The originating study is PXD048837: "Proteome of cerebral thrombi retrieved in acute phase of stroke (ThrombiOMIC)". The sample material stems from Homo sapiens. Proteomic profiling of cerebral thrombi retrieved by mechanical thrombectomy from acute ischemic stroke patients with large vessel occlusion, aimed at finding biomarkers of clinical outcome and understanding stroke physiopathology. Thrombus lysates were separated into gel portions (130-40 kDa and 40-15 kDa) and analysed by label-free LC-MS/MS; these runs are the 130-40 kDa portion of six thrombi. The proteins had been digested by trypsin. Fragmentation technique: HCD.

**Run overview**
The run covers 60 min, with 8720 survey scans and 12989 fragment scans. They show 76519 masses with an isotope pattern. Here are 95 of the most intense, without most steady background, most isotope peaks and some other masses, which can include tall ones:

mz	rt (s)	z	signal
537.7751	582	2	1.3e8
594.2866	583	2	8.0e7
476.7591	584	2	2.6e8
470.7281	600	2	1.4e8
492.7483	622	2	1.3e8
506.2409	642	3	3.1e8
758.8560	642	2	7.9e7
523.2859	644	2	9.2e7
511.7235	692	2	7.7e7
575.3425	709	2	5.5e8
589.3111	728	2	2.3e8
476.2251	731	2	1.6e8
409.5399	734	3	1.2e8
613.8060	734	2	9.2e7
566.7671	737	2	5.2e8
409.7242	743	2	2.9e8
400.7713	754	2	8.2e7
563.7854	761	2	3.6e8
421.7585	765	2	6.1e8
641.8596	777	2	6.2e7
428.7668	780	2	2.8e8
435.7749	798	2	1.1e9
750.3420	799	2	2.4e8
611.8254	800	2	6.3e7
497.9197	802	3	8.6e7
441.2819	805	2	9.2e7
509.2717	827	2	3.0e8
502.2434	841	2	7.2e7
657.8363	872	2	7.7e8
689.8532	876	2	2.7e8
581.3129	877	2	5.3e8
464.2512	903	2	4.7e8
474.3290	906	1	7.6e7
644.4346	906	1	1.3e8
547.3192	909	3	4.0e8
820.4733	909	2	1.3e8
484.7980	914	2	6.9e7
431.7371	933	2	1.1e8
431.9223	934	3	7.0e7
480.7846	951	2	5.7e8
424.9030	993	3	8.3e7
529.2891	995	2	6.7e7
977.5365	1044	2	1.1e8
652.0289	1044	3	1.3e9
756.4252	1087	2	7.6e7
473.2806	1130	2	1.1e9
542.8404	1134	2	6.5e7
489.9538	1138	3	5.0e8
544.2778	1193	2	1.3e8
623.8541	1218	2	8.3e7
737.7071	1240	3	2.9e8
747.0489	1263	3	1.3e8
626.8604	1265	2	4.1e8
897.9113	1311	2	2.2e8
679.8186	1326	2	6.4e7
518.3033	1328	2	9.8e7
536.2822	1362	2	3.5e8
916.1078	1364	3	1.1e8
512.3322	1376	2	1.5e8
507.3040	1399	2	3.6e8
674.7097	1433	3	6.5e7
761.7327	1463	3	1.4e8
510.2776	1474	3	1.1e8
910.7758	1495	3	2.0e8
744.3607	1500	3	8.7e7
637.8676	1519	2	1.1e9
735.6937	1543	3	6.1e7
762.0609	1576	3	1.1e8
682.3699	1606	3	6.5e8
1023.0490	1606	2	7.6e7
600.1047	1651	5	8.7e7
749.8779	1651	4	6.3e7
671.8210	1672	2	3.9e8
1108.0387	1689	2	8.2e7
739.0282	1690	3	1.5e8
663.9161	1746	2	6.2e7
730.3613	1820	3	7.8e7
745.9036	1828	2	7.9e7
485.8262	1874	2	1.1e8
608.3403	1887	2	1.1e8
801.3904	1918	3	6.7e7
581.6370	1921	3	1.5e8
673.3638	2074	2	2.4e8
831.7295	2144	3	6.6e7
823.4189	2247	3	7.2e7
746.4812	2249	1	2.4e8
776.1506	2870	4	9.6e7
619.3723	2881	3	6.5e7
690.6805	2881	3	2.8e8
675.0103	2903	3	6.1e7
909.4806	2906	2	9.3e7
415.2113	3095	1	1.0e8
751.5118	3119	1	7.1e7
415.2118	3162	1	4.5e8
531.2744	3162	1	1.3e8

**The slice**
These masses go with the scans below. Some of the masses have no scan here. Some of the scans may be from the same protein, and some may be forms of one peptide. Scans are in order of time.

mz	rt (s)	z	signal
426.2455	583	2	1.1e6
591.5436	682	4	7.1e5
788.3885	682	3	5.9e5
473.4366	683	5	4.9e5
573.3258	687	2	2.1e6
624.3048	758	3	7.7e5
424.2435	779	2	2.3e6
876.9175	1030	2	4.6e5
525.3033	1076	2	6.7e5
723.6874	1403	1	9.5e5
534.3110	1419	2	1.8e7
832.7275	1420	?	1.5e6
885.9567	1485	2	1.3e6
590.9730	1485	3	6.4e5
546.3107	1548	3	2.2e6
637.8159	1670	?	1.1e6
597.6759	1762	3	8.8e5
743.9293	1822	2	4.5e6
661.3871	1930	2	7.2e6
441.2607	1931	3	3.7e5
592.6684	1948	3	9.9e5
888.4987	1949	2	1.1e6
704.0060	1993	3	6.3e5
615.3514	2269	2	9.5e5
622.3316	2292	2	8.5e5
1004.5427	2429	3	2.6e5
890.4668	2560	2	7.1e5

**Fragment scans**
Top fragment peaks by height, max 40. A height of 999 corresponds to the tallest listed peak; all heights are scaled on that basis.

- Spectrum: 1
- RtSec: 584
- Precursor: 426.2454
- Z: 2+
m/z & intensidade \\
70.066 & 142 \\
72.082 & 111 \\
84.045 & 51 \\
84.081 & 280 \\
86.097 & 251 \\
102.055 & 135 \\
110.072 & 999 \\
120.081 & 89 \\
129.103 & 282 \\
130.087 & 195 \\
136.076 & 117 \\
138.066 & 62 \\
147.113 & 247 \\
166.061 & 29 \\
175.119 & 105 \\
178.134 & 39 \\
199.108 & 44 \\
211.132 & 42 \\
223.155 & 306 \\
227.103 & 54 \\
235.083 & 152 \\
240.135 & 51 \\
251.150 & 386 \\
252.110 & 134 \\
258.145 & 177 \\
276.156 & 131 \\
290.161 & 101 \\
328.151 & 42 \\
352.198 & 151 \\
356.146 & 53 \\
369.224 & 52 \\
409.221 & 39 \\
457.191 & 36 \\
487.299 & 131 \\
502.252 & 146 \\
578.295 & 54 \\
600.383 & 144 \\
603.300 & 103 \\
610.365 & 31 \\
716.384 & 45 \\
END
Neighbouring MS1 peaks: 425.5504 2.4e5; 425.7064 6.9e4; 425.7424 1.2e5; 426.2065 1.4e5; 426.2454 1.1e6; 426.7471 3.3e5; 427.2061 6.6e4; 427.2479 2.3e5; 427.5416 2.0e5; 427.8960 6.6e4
Peaks accounted for: {"72.082": "Imm-V", "86.097": "Imm-L/I", "110.072": "Imm-H", "175.119": "y1", "235.083": "b2-NH3", "252.110": "b2", "369.224": "y6++", "487.299": "y4", "600.383": "y5"}
Match: NHIVNVR [0.99]
Source protein: Multimerin-1 (MMRN1, Q13201)

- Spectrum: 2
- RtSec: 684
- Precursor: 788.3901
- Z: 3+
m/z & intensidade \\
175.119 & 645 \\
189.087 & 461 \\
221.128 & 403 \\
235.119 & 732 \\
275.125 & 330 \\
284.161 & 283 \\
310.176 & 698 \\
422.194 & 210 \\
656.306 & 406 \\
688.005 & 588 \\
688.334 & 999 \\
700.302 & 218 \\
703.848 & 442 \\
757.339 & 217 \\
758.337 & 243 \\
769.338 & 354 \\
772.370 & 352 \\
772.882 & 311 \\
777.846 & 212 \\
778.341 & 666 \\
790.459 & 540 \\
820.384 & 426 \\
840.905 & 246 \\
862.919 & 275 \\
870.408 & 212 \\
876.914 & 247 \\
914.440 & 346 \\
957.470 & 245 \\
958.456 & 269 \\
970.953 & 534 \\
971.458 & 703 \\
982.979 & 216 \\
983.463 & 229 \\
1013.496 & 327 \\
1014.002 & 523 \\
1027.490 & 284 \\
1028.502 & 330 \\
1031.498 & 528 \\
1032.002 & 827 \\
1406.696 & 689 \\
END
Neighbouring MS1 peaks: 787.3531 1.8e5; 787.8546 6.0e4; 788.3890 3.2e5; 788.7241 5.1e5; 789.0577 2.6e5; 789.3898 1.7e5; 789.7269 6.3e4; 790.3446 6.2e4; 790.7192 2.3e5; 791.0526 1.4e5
Peaks accounted for: {"189.087": "b2", "284.161": "b3-H2O", "310.176": "y2", "422.194": "internal-HFH", "656.306": "internal-PHFHH", "688.005": "y17+++", "688.334": "y17+++ iso1", "703.848": "y12++", "772.370": "y13++", "840.905": "y14++", "870.408": "b15++", "914.440": "y15++", "957.470": "b8", "970.953": "b17++", "971.458": "b17++ iso1", "982.979": "y16++", "1027.490": "b18++", "1031.498": "y17++", "1032.002": "y17++ iso1", "1406.696": "y12"}
Match: TSLPHFHHPETSRPDSNIYK [0.99]
Source protein: Dematin (DMTN, Q08495)

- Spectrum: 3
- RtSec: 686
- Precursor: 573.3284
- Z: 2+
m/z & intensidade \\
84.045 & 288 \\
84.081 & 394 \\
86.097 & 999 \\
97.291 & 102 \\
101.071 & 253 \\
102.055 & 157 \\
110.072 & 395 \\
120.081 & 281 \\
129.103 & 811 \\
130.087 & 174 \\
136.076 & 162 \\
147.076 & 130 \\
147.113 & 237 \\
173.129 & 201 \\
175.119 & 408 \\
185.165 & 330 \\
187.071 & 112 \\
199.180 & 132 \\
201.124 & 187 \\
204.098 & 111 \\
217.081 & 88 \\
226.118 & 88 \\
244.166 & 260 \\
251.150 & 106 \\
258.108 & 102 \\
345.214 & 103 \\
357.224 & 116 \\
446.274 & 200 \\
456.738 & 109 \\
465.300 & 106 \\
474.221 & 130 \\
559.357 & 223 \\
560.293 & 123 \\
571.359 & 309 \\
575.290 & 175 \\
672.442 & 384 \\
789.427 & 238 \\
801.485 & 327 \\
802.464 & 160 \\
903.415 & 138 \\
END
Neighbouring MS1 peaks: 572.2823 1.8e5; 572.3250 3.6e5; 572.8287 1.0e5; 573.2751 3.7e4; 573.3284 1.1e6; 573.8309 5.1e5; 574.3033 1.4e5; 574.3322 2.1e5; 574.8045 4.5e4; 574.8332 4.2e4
Peaks accounted for: {"84.045": "Imm-E-H2O", "84.081": "Imm-K-NH3", "86.097": "Imm-L/I", "102.055": "Imm-E", "175.119": "y1", "217.081": "b2", "357.224": "y3-H2O", "446.274": "y4", "474.221": "b4", "559.357": "y5", "672.442": "y6", "801.485": "y7"}
Match: TDKELIATVR [0.99]
Source protein: Flotillin-2 (FLOT2, Q14254)

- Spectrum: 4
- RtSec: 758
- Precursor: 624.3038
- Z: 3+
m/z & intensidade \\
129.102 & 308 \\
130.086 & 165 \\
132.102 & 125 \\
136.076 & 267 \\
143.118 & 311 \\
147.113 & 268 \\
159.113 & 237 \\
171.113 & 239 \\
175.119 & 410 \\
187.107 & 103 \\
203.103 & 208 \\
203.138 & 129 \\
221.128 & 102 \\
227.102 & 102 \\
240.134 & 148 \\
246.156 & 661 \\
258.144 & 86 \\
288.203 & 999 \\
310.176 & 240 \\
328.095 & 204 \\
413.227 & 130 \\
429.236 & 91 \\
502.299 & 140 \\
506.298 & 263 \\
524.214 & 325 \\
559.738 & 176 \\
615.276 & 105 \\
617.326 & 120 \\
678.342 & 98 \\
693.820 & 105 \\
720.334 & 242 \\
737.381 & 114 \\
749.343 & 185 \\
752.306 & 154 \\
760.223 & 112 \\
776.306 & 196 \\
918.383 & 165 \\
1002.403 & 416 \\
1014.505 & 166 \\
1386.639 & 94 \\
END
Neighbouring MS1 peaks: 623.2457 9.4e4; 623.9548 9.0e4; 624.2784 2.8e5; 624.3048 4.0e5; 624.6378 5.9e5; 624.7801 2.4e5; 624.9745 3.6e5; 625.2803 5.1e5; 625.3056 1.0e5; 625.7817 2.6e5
Peaks accounted for: {"129.102": "y1-H2O", "130.086": "y1-NH3", "136.076": "Imm-Y", "143.118": "a2", "147.113": "y1", "171.113": "b2", "240.134": "b3-H2O", "258.144": "b3", "310.176": "y2", "506.298": "y4", "693.820": "y11++", "749.343": "y12-NH3++", "1386.639": "y11"}
Match: VASVQC[Propionamide]DNSDKFPVYK [0.90]
Source protein: Platelet glycoprotein Ib alpha chain (GP1BA, P07359)

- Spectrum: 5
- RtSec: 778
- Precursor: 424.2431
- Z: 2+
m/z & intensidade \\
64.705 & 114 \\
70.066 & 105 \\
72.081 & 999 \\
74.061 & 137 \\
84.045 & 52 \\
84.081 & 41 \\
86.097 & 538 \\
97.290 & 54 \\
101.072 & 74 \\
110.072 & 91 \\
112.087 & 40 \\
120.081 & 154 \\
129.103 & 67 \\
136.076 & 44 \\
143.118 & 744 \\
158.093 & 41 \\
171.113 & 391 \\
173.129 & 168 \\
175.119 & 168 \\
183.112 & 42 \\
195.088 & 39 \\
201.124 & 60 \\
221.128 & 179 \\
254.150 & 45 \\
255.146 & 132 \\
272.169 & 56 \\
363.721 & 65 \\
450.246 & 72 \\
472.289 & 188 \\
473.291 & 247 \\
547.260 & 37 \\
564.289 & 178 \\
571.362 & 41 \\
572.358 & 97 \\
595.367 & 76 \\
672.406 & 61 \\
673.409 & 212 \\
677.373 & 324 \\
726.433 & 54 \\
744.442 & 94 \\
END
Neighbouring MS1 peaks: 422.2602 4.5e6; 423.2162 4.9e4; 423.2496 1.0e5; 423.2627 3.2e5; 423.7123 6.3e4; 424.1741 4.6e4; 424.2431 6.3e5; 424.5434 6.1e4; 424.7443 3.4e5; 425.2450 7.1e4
Peaks accounted for: {"72.081": "Imm-V", "84.045": "Imm-Q-NH3", "86.097": "Imm-L/I", "101.072": "Imm-Q", "112.087": "Imm-R-NH3", "120.081": "Imm-F", "143.118": "a2", "158.093": "y1-NH3", "171.113": "b2", "175.119": "y1", "450.246": "y3", "547.260": "y4-NH3", "564.289": "y4", "677.373": "y5"}
Match: AVLNQFR [0.90]
Source protein: Polyunsaturated fatty acid lipoxygenase ALOX12 (ALOX12, P18054)

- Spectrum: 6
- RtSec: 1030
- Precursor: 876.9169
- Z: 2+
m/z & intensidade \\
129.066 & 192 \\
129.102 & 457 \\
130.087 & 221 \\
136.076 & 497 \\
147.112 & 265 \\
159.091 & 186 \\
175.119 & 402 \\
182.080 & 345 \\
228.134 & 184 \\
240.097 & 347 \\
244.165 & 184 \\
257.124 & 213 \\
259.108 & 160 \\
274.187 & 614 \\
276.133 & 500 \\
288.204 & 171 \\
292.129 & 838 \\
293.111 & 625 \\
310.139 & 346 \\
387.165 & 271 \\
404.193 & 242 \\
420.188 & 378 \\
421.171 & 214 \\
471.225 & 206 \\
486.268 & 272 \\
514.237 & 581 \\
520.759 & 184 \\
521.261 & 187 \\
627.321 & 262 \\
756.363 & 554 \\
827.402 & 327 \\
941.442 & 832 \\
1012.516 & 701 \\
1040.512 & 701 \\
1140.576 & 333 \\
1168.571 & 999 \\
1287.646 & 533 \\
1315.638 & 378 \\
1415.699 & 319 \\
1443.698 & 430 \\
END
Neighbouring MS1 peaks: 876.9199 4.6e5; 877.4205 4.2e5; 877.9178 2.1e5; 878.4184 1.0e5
Peaks accounted for: {"175.119": "y1", "274.187": "y2", "486.268": "y4"}
Match: EDVTM[Oxidation]ATVM[Oxidation]GSLPDVR [0.60]
Source protein: Polyunsaturated fatty acid lipoxygenase ALOX12 (ALOX12, P18054), if the peptide is right

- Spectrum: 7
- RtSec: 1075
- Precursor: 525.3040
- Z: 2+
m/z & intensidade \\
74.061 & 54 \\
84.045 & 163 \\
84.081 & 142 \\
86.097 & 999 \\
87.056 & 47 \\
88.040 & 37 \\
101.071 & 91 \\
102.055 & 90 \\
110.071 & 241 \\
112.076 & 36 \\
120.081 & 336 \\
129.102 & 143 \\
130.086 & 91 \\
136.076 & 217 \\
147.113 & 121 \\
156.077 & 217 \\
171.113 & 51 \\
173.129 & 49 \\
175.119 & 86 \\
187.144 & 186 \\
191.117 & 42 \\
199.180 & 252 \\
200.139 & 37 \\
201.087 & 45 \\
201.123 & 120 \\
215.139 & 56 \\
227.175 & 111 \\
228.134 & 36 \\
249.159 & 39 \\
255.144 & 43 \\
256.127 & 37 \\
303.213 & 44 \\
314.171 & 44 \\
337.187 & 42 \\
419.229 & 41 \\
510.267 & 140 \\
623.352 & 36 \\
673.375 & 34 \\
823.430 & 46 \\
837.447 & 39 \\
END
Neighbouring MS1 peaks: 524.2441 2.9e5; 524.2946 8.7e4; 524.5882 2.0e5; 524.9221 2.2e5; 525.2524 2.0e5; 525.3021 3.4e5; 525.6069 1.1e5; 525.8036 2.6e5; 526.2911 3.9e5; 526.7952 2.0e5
Peaks accounted for: {"84.045": "Imm-E-H2O", "86.097": "Imm-L/I", "102.055": "Imm-E", "110.071": "Imm-H", "156.077": "y1", "199.180": "a2", "201.087": "internal-AE", "227.175": "b2", "255.144": "y2", "256.127": "internal-PAS", "314.171": "internal-LAE", "510.267": "y5", "623.352": "y6", "823.430": "y8"}
Match: LLAELPASVH [0.99]
Source protein: Flotillin-2 (FLOT2, Q14254)

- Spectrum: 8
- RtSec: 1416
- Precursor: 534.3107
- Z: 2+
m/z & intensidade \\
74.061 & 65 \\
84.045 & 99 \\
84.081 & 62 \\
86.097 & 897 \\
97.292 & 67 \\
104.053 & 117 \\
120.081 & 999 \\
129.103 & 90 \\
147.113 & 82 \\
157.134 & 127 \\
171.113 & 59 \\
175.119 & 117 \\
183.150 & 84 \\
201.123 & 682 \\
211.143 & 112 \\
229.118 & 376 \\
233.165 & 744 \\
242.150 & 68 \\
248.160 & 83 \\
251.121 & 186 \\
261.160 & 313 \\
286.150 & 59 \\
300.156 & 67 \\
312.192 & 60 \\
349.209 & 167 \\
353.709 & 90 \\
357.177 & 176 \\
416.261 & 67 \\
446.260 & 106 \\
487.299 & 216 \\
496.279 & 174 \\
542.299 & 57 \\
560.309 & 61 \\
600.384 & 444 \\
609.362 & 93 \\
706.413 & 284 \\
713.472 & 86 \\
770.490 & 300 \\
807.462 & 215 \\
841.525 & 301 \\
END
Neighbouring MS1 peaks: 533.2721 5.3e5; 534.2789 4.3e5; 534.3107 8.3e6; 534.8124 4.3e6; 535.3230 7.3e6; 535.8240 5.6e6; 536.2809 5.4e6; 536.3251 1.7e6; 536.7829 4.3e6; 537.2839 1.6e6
Peaks accounted for: {"74.061": "Imm-T", "84.081": "Imm-K-NH3", "86.097": "Imm-L/I", "120.081": "Imm-F", "129.103": "y1-H2O", "147.113": "y1", "183.150": "internal-PL-CO", "211.143": "internal-PL", "233.165": "a2", "248.160": "y2", "261.160": "b2", "312.192": "internal-LTP", "349.209": "y3", "353.709": "y6++", "496.279": "y4", "560.309": "internal-PLFTT", "609.362": "y5", "706.413": "y6", "807.462": "y7"}
Match: FLTPLFTTK [0.99]
Source protein: Ammonium transporter Rh type A (RHAG, Q02094)

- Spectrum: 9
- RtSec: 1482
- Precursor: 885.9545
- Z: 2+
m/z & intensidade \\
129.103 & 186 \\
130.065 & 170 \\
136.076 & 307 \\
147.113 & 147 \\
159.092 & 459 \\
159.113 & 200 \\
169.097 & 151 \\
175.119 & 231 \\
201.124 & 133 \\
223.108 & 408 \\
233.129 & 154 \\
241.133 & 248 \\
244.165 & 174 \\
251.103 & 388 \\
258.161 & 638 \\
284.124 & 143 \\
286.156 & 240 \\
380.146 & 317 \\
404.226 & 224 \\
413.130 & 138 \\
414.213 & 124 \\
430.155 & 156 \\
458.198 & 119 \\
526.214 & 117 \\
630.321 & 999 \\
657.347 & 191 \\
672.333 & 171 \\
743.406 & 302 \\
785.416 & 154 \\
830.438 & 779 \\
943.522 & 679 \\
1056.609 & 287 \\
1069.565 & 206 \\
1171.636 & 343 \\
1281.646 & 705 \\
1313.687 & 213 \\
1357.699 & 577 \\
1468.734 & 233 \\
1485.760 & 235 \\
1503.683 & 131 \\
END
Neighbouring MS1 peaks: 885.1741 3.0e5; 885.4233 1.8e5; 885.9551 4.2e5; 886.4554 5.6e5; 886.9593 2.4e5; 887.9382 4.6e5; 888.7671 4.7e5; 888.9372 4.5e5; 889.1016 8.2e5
Peaks accounted for: {"159.092": "Imm-W", "175.119": "y1", "201.124": "internal-LS", "258.161": "a2", "284.124": "internal-PEG", "286.156": "b2", "404.226": "y4", "414.213": "b3", "430.155": "internal-QGED", "630.321": "y6", "743.406": "y7", "830.438": "y8", "943.522": "y9", "1056.609": "y10", "1171.636": "y11", "1357.699": "y13", "1468.734": "y14-NH3", "1485.760": "y14"}
Match: WVQGEDILSLPEGTAR [0.99]
Source protein: Polyunsaturated fatty acid lipoxygenase ALOX12 (ALOX12, P18054)

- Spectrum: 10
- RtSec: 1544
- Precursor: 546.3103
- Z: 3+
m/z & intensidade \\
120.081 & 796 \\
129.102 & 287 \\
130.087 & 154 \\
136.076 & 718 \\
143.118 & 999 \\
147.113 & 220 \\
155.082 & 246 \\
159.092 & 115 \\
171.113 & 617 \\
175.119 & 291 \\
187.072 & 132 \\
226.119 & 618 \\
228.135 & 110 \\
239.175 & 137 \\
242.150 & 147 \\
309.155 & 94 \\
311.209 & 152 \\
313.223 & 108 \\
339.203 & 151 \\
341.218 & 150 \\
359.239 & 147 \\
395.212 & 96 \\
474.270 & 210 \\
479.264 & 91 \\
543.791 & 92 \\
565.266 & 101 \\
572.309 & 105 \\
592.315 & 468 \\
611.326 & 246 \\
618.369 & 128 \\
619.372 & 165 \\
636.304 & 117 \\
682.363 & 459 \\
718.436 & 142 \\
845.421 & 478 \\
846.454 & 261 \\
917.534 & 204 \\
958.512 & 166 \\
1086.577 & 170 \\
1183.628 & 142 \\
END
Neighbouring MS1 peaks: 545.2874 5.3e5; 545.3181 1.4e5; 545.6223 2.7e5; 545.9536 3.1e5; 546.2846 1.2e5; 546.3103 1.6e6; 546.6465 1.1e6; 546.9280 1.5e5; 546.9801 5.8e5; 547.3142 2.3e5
Peaks accounted for: {"136.076": "Imm-Y", "143.118": "a2", "155.082": "internal-PG", "171.113": "b2", "175.119": "y1", "187.072": "internal-DA", "226.119": "internal-PGA", "242.150": "internal-GAL", "313.223": "a4", "339.203": "internal-LPGA", "341.218": "b4", "359.239": "y3", "474.270": "y4", "543.791": "y10++", "592.315": "y11++", "611.326": "y5", "682.363": "y6", "845.421": "y7", "958.512": "y8", "1086.577": "y10", "1183.628": "y11"}
Match: GLLGLPGALYAHDALR [0.99]
Source protein: Polyunsaturated fatty acid lipoxygenase ALOX12 (ALOX12, P18054)

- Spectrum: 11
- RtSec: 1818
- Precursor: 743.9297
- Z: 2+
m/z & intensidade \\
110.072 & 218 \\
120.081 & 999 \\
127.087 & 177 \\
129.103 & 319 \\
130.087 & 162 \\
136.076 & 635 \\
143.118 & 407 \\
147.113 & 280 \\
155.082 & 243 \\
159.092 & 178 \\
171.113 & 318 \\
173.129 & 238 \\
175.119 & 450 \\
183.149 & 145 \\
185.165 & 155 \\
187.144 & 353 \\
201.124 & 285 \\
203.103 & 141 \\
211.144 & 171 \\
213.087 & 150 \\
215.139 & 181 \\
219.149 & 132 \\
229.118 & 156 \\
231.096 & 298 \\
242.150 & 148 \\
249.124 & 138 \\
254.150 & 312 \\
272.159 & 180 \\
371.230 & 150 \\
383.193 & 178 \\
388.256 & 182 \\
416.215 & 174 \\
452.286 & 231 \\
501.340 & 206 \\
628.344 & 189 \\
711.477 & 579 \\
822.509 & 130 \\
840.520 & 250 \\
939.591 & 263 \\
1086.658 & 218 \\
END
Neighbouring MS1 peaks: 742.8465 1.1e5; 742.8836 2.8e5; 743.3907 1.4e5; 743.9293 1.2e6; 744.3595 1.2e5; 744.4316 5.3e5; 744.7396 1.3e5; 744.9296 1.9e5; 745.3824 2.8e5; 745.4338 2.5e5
Peaks accounted for: {"120.081": "Imm-F", "129.103": "y1-H2O", "130.087": "y1-NH3", "143.118": "a2", "147.113": "y1", "171.113": "b2", "183.149": "internal-PI-CO", "187.144": "internal-LT-CO", "201.124": "internal-VE-CO", "203.103": "internal-TE-CO", "211.144": "internal-PI", "213.087": "internal-TE-H2O", "215.139": "internal-LT", "229.118": "internal-VE", "231.096": "internal-TE", "242.150": "internal-IQ", "254.150": "b3-H2O", "272.159": "b3", "371.230": "y3-NH3", "383.193": "b4-H2O", "388.256": "y3", "452.286": "internal-PIIQ", "501.340": "y4", "711.477": "y6", "822.509": "y7-H2O", "840.520": "y7", "939.591": "y8", "1086.658": "y9"}
Match: GLTEFVEPIIQIK [0.99]
Source protein: Multimerin-1 (MMRN1, Q13201)

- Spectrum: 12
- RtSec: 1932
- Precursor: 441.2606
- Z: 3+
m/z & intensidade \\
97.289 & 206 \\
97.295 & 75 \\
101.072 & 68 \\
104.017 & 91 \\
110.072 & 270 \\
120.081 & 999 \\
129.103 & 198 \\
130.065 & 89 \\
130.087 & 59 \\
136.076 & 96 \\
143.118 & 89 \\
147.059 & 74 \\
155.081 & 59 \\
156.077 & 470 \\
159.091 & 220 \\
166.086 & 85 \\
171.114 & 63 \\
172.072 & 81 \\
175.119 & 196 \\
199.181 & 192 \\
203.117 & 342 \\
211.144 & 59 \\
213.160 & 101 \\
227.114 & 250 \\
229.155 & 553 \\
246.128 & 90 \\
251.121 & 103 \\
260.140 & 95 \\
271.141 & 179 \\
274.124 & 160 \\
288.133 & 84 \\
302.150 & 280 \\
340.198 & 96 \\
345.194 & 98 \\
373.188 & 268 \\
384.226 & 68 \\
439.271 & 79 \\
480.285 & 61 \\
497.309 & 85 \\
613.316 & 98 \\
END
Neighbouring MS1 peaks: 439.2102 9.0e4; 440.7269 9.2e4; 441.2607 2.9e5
Peaks accounted for: {"110.072": "Imm-H", "156.077": "y1", "199.181": "a2", "227.114": "y2", "271.141": "internal-GNV", "340.198": "y3", "373.188": "internal-VC[Propionamide]V", "384.226": "internal-LGNV", "439.271": "y4", "480.285": "b5-NH3", "497.309": "b5", "613.316": "y5"}
Match: LLGNVLVC[Propionamide]VLAH [0.99]
Source protein: Hemoglobin subunit beta (HBB, P68871) (or a close relative)

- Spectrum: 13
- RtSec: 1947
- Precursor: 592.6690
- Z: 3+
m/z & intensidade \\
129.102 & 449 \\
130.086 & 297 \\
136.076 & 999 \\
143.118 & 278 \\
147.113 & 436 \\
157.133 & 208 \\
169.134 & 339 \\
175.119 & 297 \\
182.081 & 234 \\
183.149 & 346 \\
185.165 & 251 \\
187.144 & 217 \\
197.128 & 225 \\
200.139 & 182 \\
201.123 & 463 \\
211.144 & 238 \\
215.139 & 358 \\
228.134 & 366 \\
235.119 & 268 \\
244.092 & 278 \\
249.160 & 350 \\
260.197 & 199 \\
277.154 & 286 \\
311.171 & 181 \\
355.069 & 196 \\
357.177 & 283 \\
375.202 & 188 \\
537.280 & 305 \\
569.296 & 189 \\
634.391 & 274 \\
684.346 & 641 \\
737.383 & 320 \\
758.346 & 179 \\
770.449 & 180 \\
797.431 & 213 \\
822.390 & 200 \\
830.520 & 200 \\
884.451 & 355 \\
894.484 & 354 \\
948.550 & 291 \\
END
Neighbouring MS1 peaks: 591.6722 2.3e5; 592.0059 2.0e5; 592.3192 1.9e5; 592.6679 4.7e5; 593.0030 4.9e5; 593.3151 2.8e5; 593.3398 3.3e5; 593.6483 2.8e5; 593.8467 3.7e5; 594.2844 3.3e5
Peaks accounted for: {"129.102": "y1-H2O", "130.086": "y1-NH3", "147.113": "y1", "187.144": "y3++", "215.139": "a2", "260.197": "y2", "357.177": "b3", "634.391": "y5", "948.550": "y8"}
Match: IENLTSAVNSLNFIIK [0.90]
Source protein: Multimerin-1 (MMRN1, Q13201)

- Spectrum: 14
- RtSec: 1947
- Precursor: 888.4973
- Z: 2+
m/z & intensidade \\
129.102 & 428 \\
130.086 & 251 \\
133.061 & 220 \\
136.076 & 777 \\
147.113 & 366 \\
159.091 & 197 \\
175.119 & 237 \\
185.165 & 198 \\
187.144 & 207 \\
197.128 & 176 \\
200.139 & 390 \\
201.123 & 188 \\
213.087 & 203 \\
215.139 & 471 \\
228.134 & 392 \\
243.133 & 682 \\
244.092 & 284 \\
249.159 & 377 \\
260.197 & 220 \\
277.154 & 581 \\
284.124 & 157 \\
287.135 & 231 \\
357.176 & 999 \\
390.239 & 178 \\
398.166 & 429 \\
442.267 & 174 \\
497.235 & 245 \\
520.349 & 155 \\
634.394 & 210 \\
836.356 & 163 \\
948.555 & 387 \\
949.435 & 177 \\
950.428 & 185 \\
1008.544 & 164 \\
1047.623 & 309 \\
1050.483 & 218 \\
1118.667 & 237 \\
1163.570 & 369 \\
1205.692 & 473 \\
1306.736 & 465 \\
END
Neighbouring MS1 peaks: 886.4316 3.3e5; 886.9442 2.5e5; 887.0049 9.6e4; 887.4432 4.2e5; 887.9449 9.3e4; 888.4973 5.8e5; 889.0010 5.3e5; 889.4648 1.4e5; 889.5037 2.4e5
The same neutral mass as scan 13, in a different charge state and at about the same time. Recurring here: scan 13's b3, y1, y2, y5 and y8.
Peaks accounted for: {"129.102": "y1-H2O", "130.086": "y1-NH3", "147.113": "y1", "200.139": "internal-NL-CO", "201.123": "internal-SL", "215.139": "a2", "228.134": "internal-NL", "243.133": "b2", "244.092": "internal-EN", "260.197": "y2", "357.176": "b3", "520.349": "y4", "634.394": "y5", "948.555": "y8", "1047.623": "y9", "1118.667": "y10", "1205.692": "y11", "1306.736": "y12"}
Match: IENLTSAVNSLNFIIK [0.99]
Source protein: Multimerin-1 (MMRN1, Q13201)

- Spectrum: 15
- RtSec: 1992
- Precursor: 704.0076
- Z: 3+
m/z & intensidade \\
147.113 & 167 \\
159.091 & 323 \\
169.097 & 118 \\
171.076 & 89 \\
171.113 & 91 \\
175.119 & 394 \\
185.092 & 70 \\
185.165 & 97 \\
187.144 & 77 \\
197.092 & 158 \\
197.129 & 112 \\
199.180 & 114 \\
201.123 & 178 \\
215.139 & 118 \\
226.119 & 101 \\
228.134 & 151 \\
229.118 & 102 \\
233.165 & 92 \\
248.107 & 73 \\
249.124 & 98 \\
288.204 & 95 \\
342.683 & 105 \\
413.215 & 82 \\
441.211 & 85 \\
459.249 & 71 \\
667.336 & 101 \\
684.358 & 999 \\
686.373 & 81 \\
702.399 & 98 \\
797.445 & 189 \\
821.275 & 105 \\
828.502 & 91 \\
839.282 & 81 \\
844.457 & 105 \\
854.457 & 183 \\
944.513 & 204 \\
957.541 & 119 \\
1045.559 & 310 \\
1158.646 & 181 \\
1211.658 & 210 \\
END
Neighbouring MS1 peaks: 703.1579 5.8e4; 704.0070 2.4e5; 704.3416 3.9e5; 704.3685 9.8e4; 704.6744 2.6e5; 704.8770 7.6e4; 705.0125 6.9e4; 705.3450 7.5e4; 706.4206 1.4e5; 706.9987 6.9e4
Peaks accounted for: {"175.119": "y1", "187.144": "internal-TI-CO", "197.129": "internal-TI-H2O", "215.139": "internal-TI", "226.119": "internal-PQ", "248.107": "a2", "249.124": "internal-TF", "342.683": "y5++", "459.249": "y3", "667.336": "y5-NH3", "684.358": "y5", "797.445": "y6", "821.275": "b7-H2O", "944.513": "y7", "1045.559": "y8", "1158.646": "y9"}
Match: C[Propionamide]TSDMETILTFIPQFHR [0.99]
Source protein: Multimerin-1 (MMRN1, Q13201)

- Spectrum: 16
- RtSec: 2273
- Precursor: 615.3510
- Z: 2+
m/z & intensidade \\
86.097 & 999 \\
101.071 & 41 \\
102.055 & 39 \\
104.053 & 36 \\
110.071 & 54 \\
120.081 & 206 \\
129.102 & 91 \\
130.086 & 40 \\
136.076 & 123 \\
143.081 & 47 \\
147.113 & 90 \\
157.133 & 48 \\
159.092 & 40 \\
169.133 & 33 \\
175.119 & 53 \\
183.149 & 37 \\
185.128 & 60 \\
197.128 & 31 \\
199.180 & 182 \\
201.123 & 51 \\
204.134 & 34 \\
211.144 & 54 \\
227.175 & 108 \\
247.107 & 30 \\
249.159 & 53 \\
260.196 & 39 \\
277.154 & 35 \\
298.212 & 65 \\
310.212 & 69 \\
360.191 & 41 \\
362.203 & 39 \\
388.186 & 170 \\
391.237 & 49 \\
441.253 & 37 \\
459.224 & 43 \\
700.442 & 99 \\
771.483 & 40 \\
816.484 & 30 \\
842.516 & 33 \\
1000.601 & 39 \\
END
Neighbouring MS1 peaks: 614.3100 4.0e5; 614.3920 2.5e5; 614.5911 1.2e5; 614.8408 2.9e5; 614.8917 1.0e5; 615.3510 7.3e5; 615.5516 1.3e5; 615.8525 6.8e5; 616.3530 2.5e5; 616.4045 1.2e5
Peaks accounted for: {"86.097": "Imm-L/I", "101.071": "Imm-Q", "104.053": "Imm-M", "129.102": "y1-H2O", "130.086": "y1-NH3", "136.076": "Imm-Y", "143.081": "internal-AA", "147.113": "y1", "157.133": "internal-LA-CO", "183.149": "internal-PL-CO", "185.128": "internal-LA", "211.144": "internal-PL", "247.107": "a2", "249.159": "internal-YL-CO", "260.196": "y2", "277.154": "internal-YL", "310.212": "internal-PLV", "360.191": "a3", "388.186": "b3", "391.237": "y3", "441.253": "internal-PLVM", "459.224": "b4", "700.442": "y6", "771.483": "y7", "842.516": "y8"}
Match: [Gln->pyro-Glu]-QYLAAPLVMLK [0.99]
Source protein: Polyunsaturated fatty acid lipoxygenase ALOX12 (ALOX12, P18054)
Another precursor seems to contribute: LIALLEVLSQK, charge 2, m/z 613.89; its peaks: b2 227.175, b3 298.212, y3 362.203, y7 816.484, y9 1000.601

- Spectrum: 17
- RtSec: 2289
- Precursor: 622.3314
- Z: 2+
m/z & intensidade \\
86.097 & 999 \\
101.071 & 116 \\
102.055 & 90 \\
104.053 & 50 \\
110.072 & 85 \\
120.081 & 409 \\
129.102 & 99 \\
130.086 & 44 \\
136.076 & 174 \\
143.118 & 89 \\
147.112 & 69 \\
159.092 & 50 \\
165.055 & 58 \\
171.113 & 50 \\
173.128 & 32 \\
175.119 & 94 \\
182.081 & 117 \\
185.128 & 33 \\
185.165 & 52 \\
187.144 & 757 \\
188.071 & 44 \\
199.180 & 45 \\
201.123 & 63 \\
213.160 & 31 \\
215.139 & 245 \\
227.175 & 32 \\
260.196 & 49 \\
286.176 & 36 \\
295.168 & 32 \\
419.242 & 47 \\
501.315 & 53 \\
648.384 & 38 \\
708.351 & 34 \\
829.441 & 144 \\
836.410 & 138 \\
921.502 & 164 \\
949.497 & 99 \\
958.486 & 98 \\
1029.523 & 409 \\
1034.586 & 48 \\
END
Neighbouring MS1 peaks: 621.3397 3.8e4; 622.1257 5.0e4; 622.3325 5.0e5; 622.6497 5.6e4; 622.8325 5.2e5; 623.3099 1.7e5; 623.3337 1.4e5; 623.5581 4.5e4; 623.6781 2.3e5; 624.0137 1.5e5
Peaks accounted for: {"86.097": "Imm-L/I", "101.071": "Imm-Q", "102.055": "Imm-E", "129.102": "y1-H2O", "130.086": "y1-NH3", "147.112": "y1", "185.128": "internal-LA", "187.144": "a2", "215.139": "b2", "286.176": "b3", "829.441": "y7", "958.486": "y8", "1029.523": "y9"}
Match: TLAEQNTKNPK [0.80]
Source protein: Zinc finger protein 638 (ZNF638, Q14966), if the peptide is right

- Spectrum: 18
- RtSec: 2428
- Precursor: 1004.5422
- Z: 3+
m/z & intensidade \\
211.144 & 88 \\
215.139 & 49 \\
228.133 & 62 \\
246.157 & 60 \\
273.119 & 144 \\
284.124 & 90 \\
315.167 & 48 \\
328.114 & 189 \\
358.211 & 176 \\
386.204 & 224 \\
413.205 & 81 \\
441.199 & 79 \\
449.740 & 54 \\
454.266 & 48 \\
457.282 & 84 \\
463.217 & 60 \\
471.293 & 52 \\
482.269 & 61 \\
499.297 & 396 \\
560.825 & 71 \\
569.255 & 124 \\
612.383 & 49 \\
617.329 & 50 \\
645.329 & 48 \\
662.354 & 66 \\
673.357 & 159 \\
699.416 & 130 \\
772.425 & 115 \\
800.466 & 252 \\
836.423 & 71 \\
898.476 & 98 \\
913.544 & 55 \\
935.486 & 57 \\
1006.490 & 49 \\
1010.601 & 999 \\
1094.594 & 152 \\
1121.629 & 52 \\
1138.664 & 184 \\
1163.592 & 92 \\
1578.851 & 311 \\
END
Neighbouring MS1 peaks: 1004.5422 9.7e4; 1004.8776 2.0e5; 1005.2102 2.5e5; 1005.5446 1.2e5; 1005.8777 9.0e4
Peaks accounted for: {"211.144": "internal-PI", "215.139": "internal-IT", "228.133": "internal-NL", "246.157": "y2", "273.119": "b3", "315.167": "internal-SNL", "328.114": "internal-PDD", "358.211": "a4", "386.204": "b4", "413.205": "internal-TDVP", "441.199": "internal-PDDI", "457.282": "y9++", "463.217": "internal-FVTD", "482.269": "b5-NH3", "560.825": "y11-H2O++", "569.255": "internal-PDDIQ", "612.383": "y6", "645.329": "b6-NH3", "662.354": "b6", "673.357": "internal-PIFVTD", "699.416": "y7", "800.466": "y8", "913.544": "y9", "1010.601": "y10", "1121.629": "y11-NH3", "1138.664": "y11", "1578.851": "y15"}
Match: ASNLIYPIFVTDVPDDIQPITSLPGVAR [0.90]
Source protein: Delta-aminolevulinic acid dehydratase (ALAD, P13716)

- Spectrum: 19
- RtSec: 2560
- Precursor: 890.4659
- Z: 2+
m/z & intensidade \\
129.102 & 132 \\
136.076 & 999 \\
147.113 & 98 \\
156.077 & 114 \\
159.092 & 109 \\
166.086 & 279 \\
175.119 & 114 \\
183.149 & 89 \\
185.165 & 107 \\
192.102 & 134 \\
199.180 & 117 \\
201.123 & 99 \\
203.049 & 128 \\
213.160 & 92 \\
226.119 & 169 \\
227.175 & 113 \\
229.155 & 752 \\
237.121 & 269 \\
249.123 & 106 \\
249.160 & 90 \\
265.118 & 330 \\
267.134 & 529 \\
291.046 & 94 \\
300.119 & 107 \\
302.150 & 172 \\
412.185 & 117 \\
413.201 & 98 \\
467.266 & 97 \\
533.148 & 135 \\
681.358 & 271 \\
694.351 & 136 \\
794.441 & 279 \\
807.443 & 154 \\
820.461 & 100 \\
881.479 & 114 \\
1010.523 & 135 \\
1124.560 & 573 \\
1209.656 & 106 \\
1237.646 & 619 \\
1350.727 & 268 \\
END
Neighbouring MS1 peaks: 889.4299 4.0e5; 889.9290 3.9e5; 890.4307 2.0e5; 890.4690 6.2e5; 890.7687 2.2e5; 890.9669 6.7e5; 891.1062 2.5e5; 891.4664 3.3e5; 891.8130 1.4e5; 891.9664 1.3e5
Peaks accounted for: {"136.076": "Imm-Y", "166.086": "y1", "199.180": "internal-IL-CO", "201.123": "internal-LS", "227.175": "internal-IL", "237.121": "internal-YT-CO", "249.123": "y2-H2O", "265.118": "internal-YT", "267.134": "y2", "300.119": "b3-H2O", "412.185": "y3-H2O", "413.201": "b4-H2O", "681.358": "b6", "794.441": "b7", "881.479": "b8", "1010.523": "b9", "1124.560": "b10", "1209.656": "a11", "1237.646": "b11", "1350.727": "b12"}
Match: DTTILHLSENLLYTF [0.99]
Source protein: Platelet glycoprotein Ib alpha chain (GP1BA, P07359)

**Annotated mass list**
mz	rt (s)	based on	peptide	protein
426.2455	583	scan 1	NHIVNVR	MMRN1
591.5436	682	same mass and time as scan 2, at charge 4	TSLPHFHHPETSRPDSNIYK	DMTN
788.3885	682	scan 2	TSLPHFHHPETSRPDSNIYK	DMTN
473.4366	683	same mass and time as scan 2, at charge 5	TSLPHFHHPETSRPDSNIYK	DMTN
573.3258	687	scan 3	TDKELIATVR	FLOT2
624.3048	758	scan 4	VASVQC[Propionamide]DNSDKFPVYK	GP1BA
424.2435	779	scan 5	AVLNQFR	ALOX12
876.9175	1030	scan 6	EDVTM[Oxidation]ATVM[Oxidation]GSLPDVR (uncertain)	ALOX12, if the peptide is right
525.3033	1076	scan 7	LLAELPASVH	FLOT2
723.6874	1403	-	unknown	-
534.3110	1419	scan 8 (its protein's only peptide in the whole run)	FLTPLFTTK	RHAG (rests on one peptide)
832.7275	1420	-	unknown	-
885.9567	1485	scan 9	WVQGEDILSLPEGTAR	ALOX12
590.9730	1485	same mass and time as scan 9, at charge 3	WVQGEDILSLPEGTAR	ALOX12
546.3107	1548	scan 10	GLLGLPGALYAHDALR	ALOX12
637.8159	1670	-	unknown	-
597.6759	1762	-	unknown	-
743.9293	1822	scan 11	GLTEFVEPIIQIK	MMRN1
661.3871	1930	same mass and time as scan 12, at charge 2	LLGNVLVC[Propionamide]VLAH	HBB (or a close relative)
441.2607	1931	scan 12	LLGNVLVC[Propionamide]VLAH	HBB (or a close relative)
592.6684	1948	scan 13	IENLTSAVNSLNFIIK	MMRN1
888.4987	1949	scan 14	IENLTSAVNSLNFIIK	MMRN1
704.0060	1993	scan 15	C[Propionamide]TSDMETILTFIPQFHR	MMRN1
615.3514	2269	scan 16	[Gln->pyro-Glu]-QYLAAPLVMLK	ALOX12
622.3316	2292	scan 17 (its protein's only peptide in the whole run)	TLAEQNTKNPK (uncertain)	ZNF638, if the peptide is right (rests on one peptide)
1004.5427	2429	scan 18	ASNLIYPIFVTDVPDDIQPITSLPGVAR	ALAD
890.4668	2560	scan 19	DTTILHLSENLLYTF	GP1BA

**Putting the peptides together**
- Scans 1, 11, 13, 14 and 15: 4 peptides of Multimerin-1 (MMRN1, Q13201). These scans cover residues 461-467, 678-693, 765-781 and 962-974 of its 1228 residues.
- Scans 3 and 7: 2 peptides of Flotillin-2 (FLOT2, Q14254). These scans cover residues 278-287 and 398-407 of its 428 residues.
- Scans 4 and 19: 2 peptides of Platelet glycoprotein Ib alpha chain (GP1BA, P07359). These scans cover residues 48-62 and 259-274 of its 652 residues.
- Scans 5, 9, 10 and 16: 4 peptides of Polyunsaturated fatty acid lipoxygenase ALOX12 (ALOX12, P18054). These scans cover residues 99-114, 294-304, 451-466 and 622-628 of its 663 residues. Scan 6 may belong here too.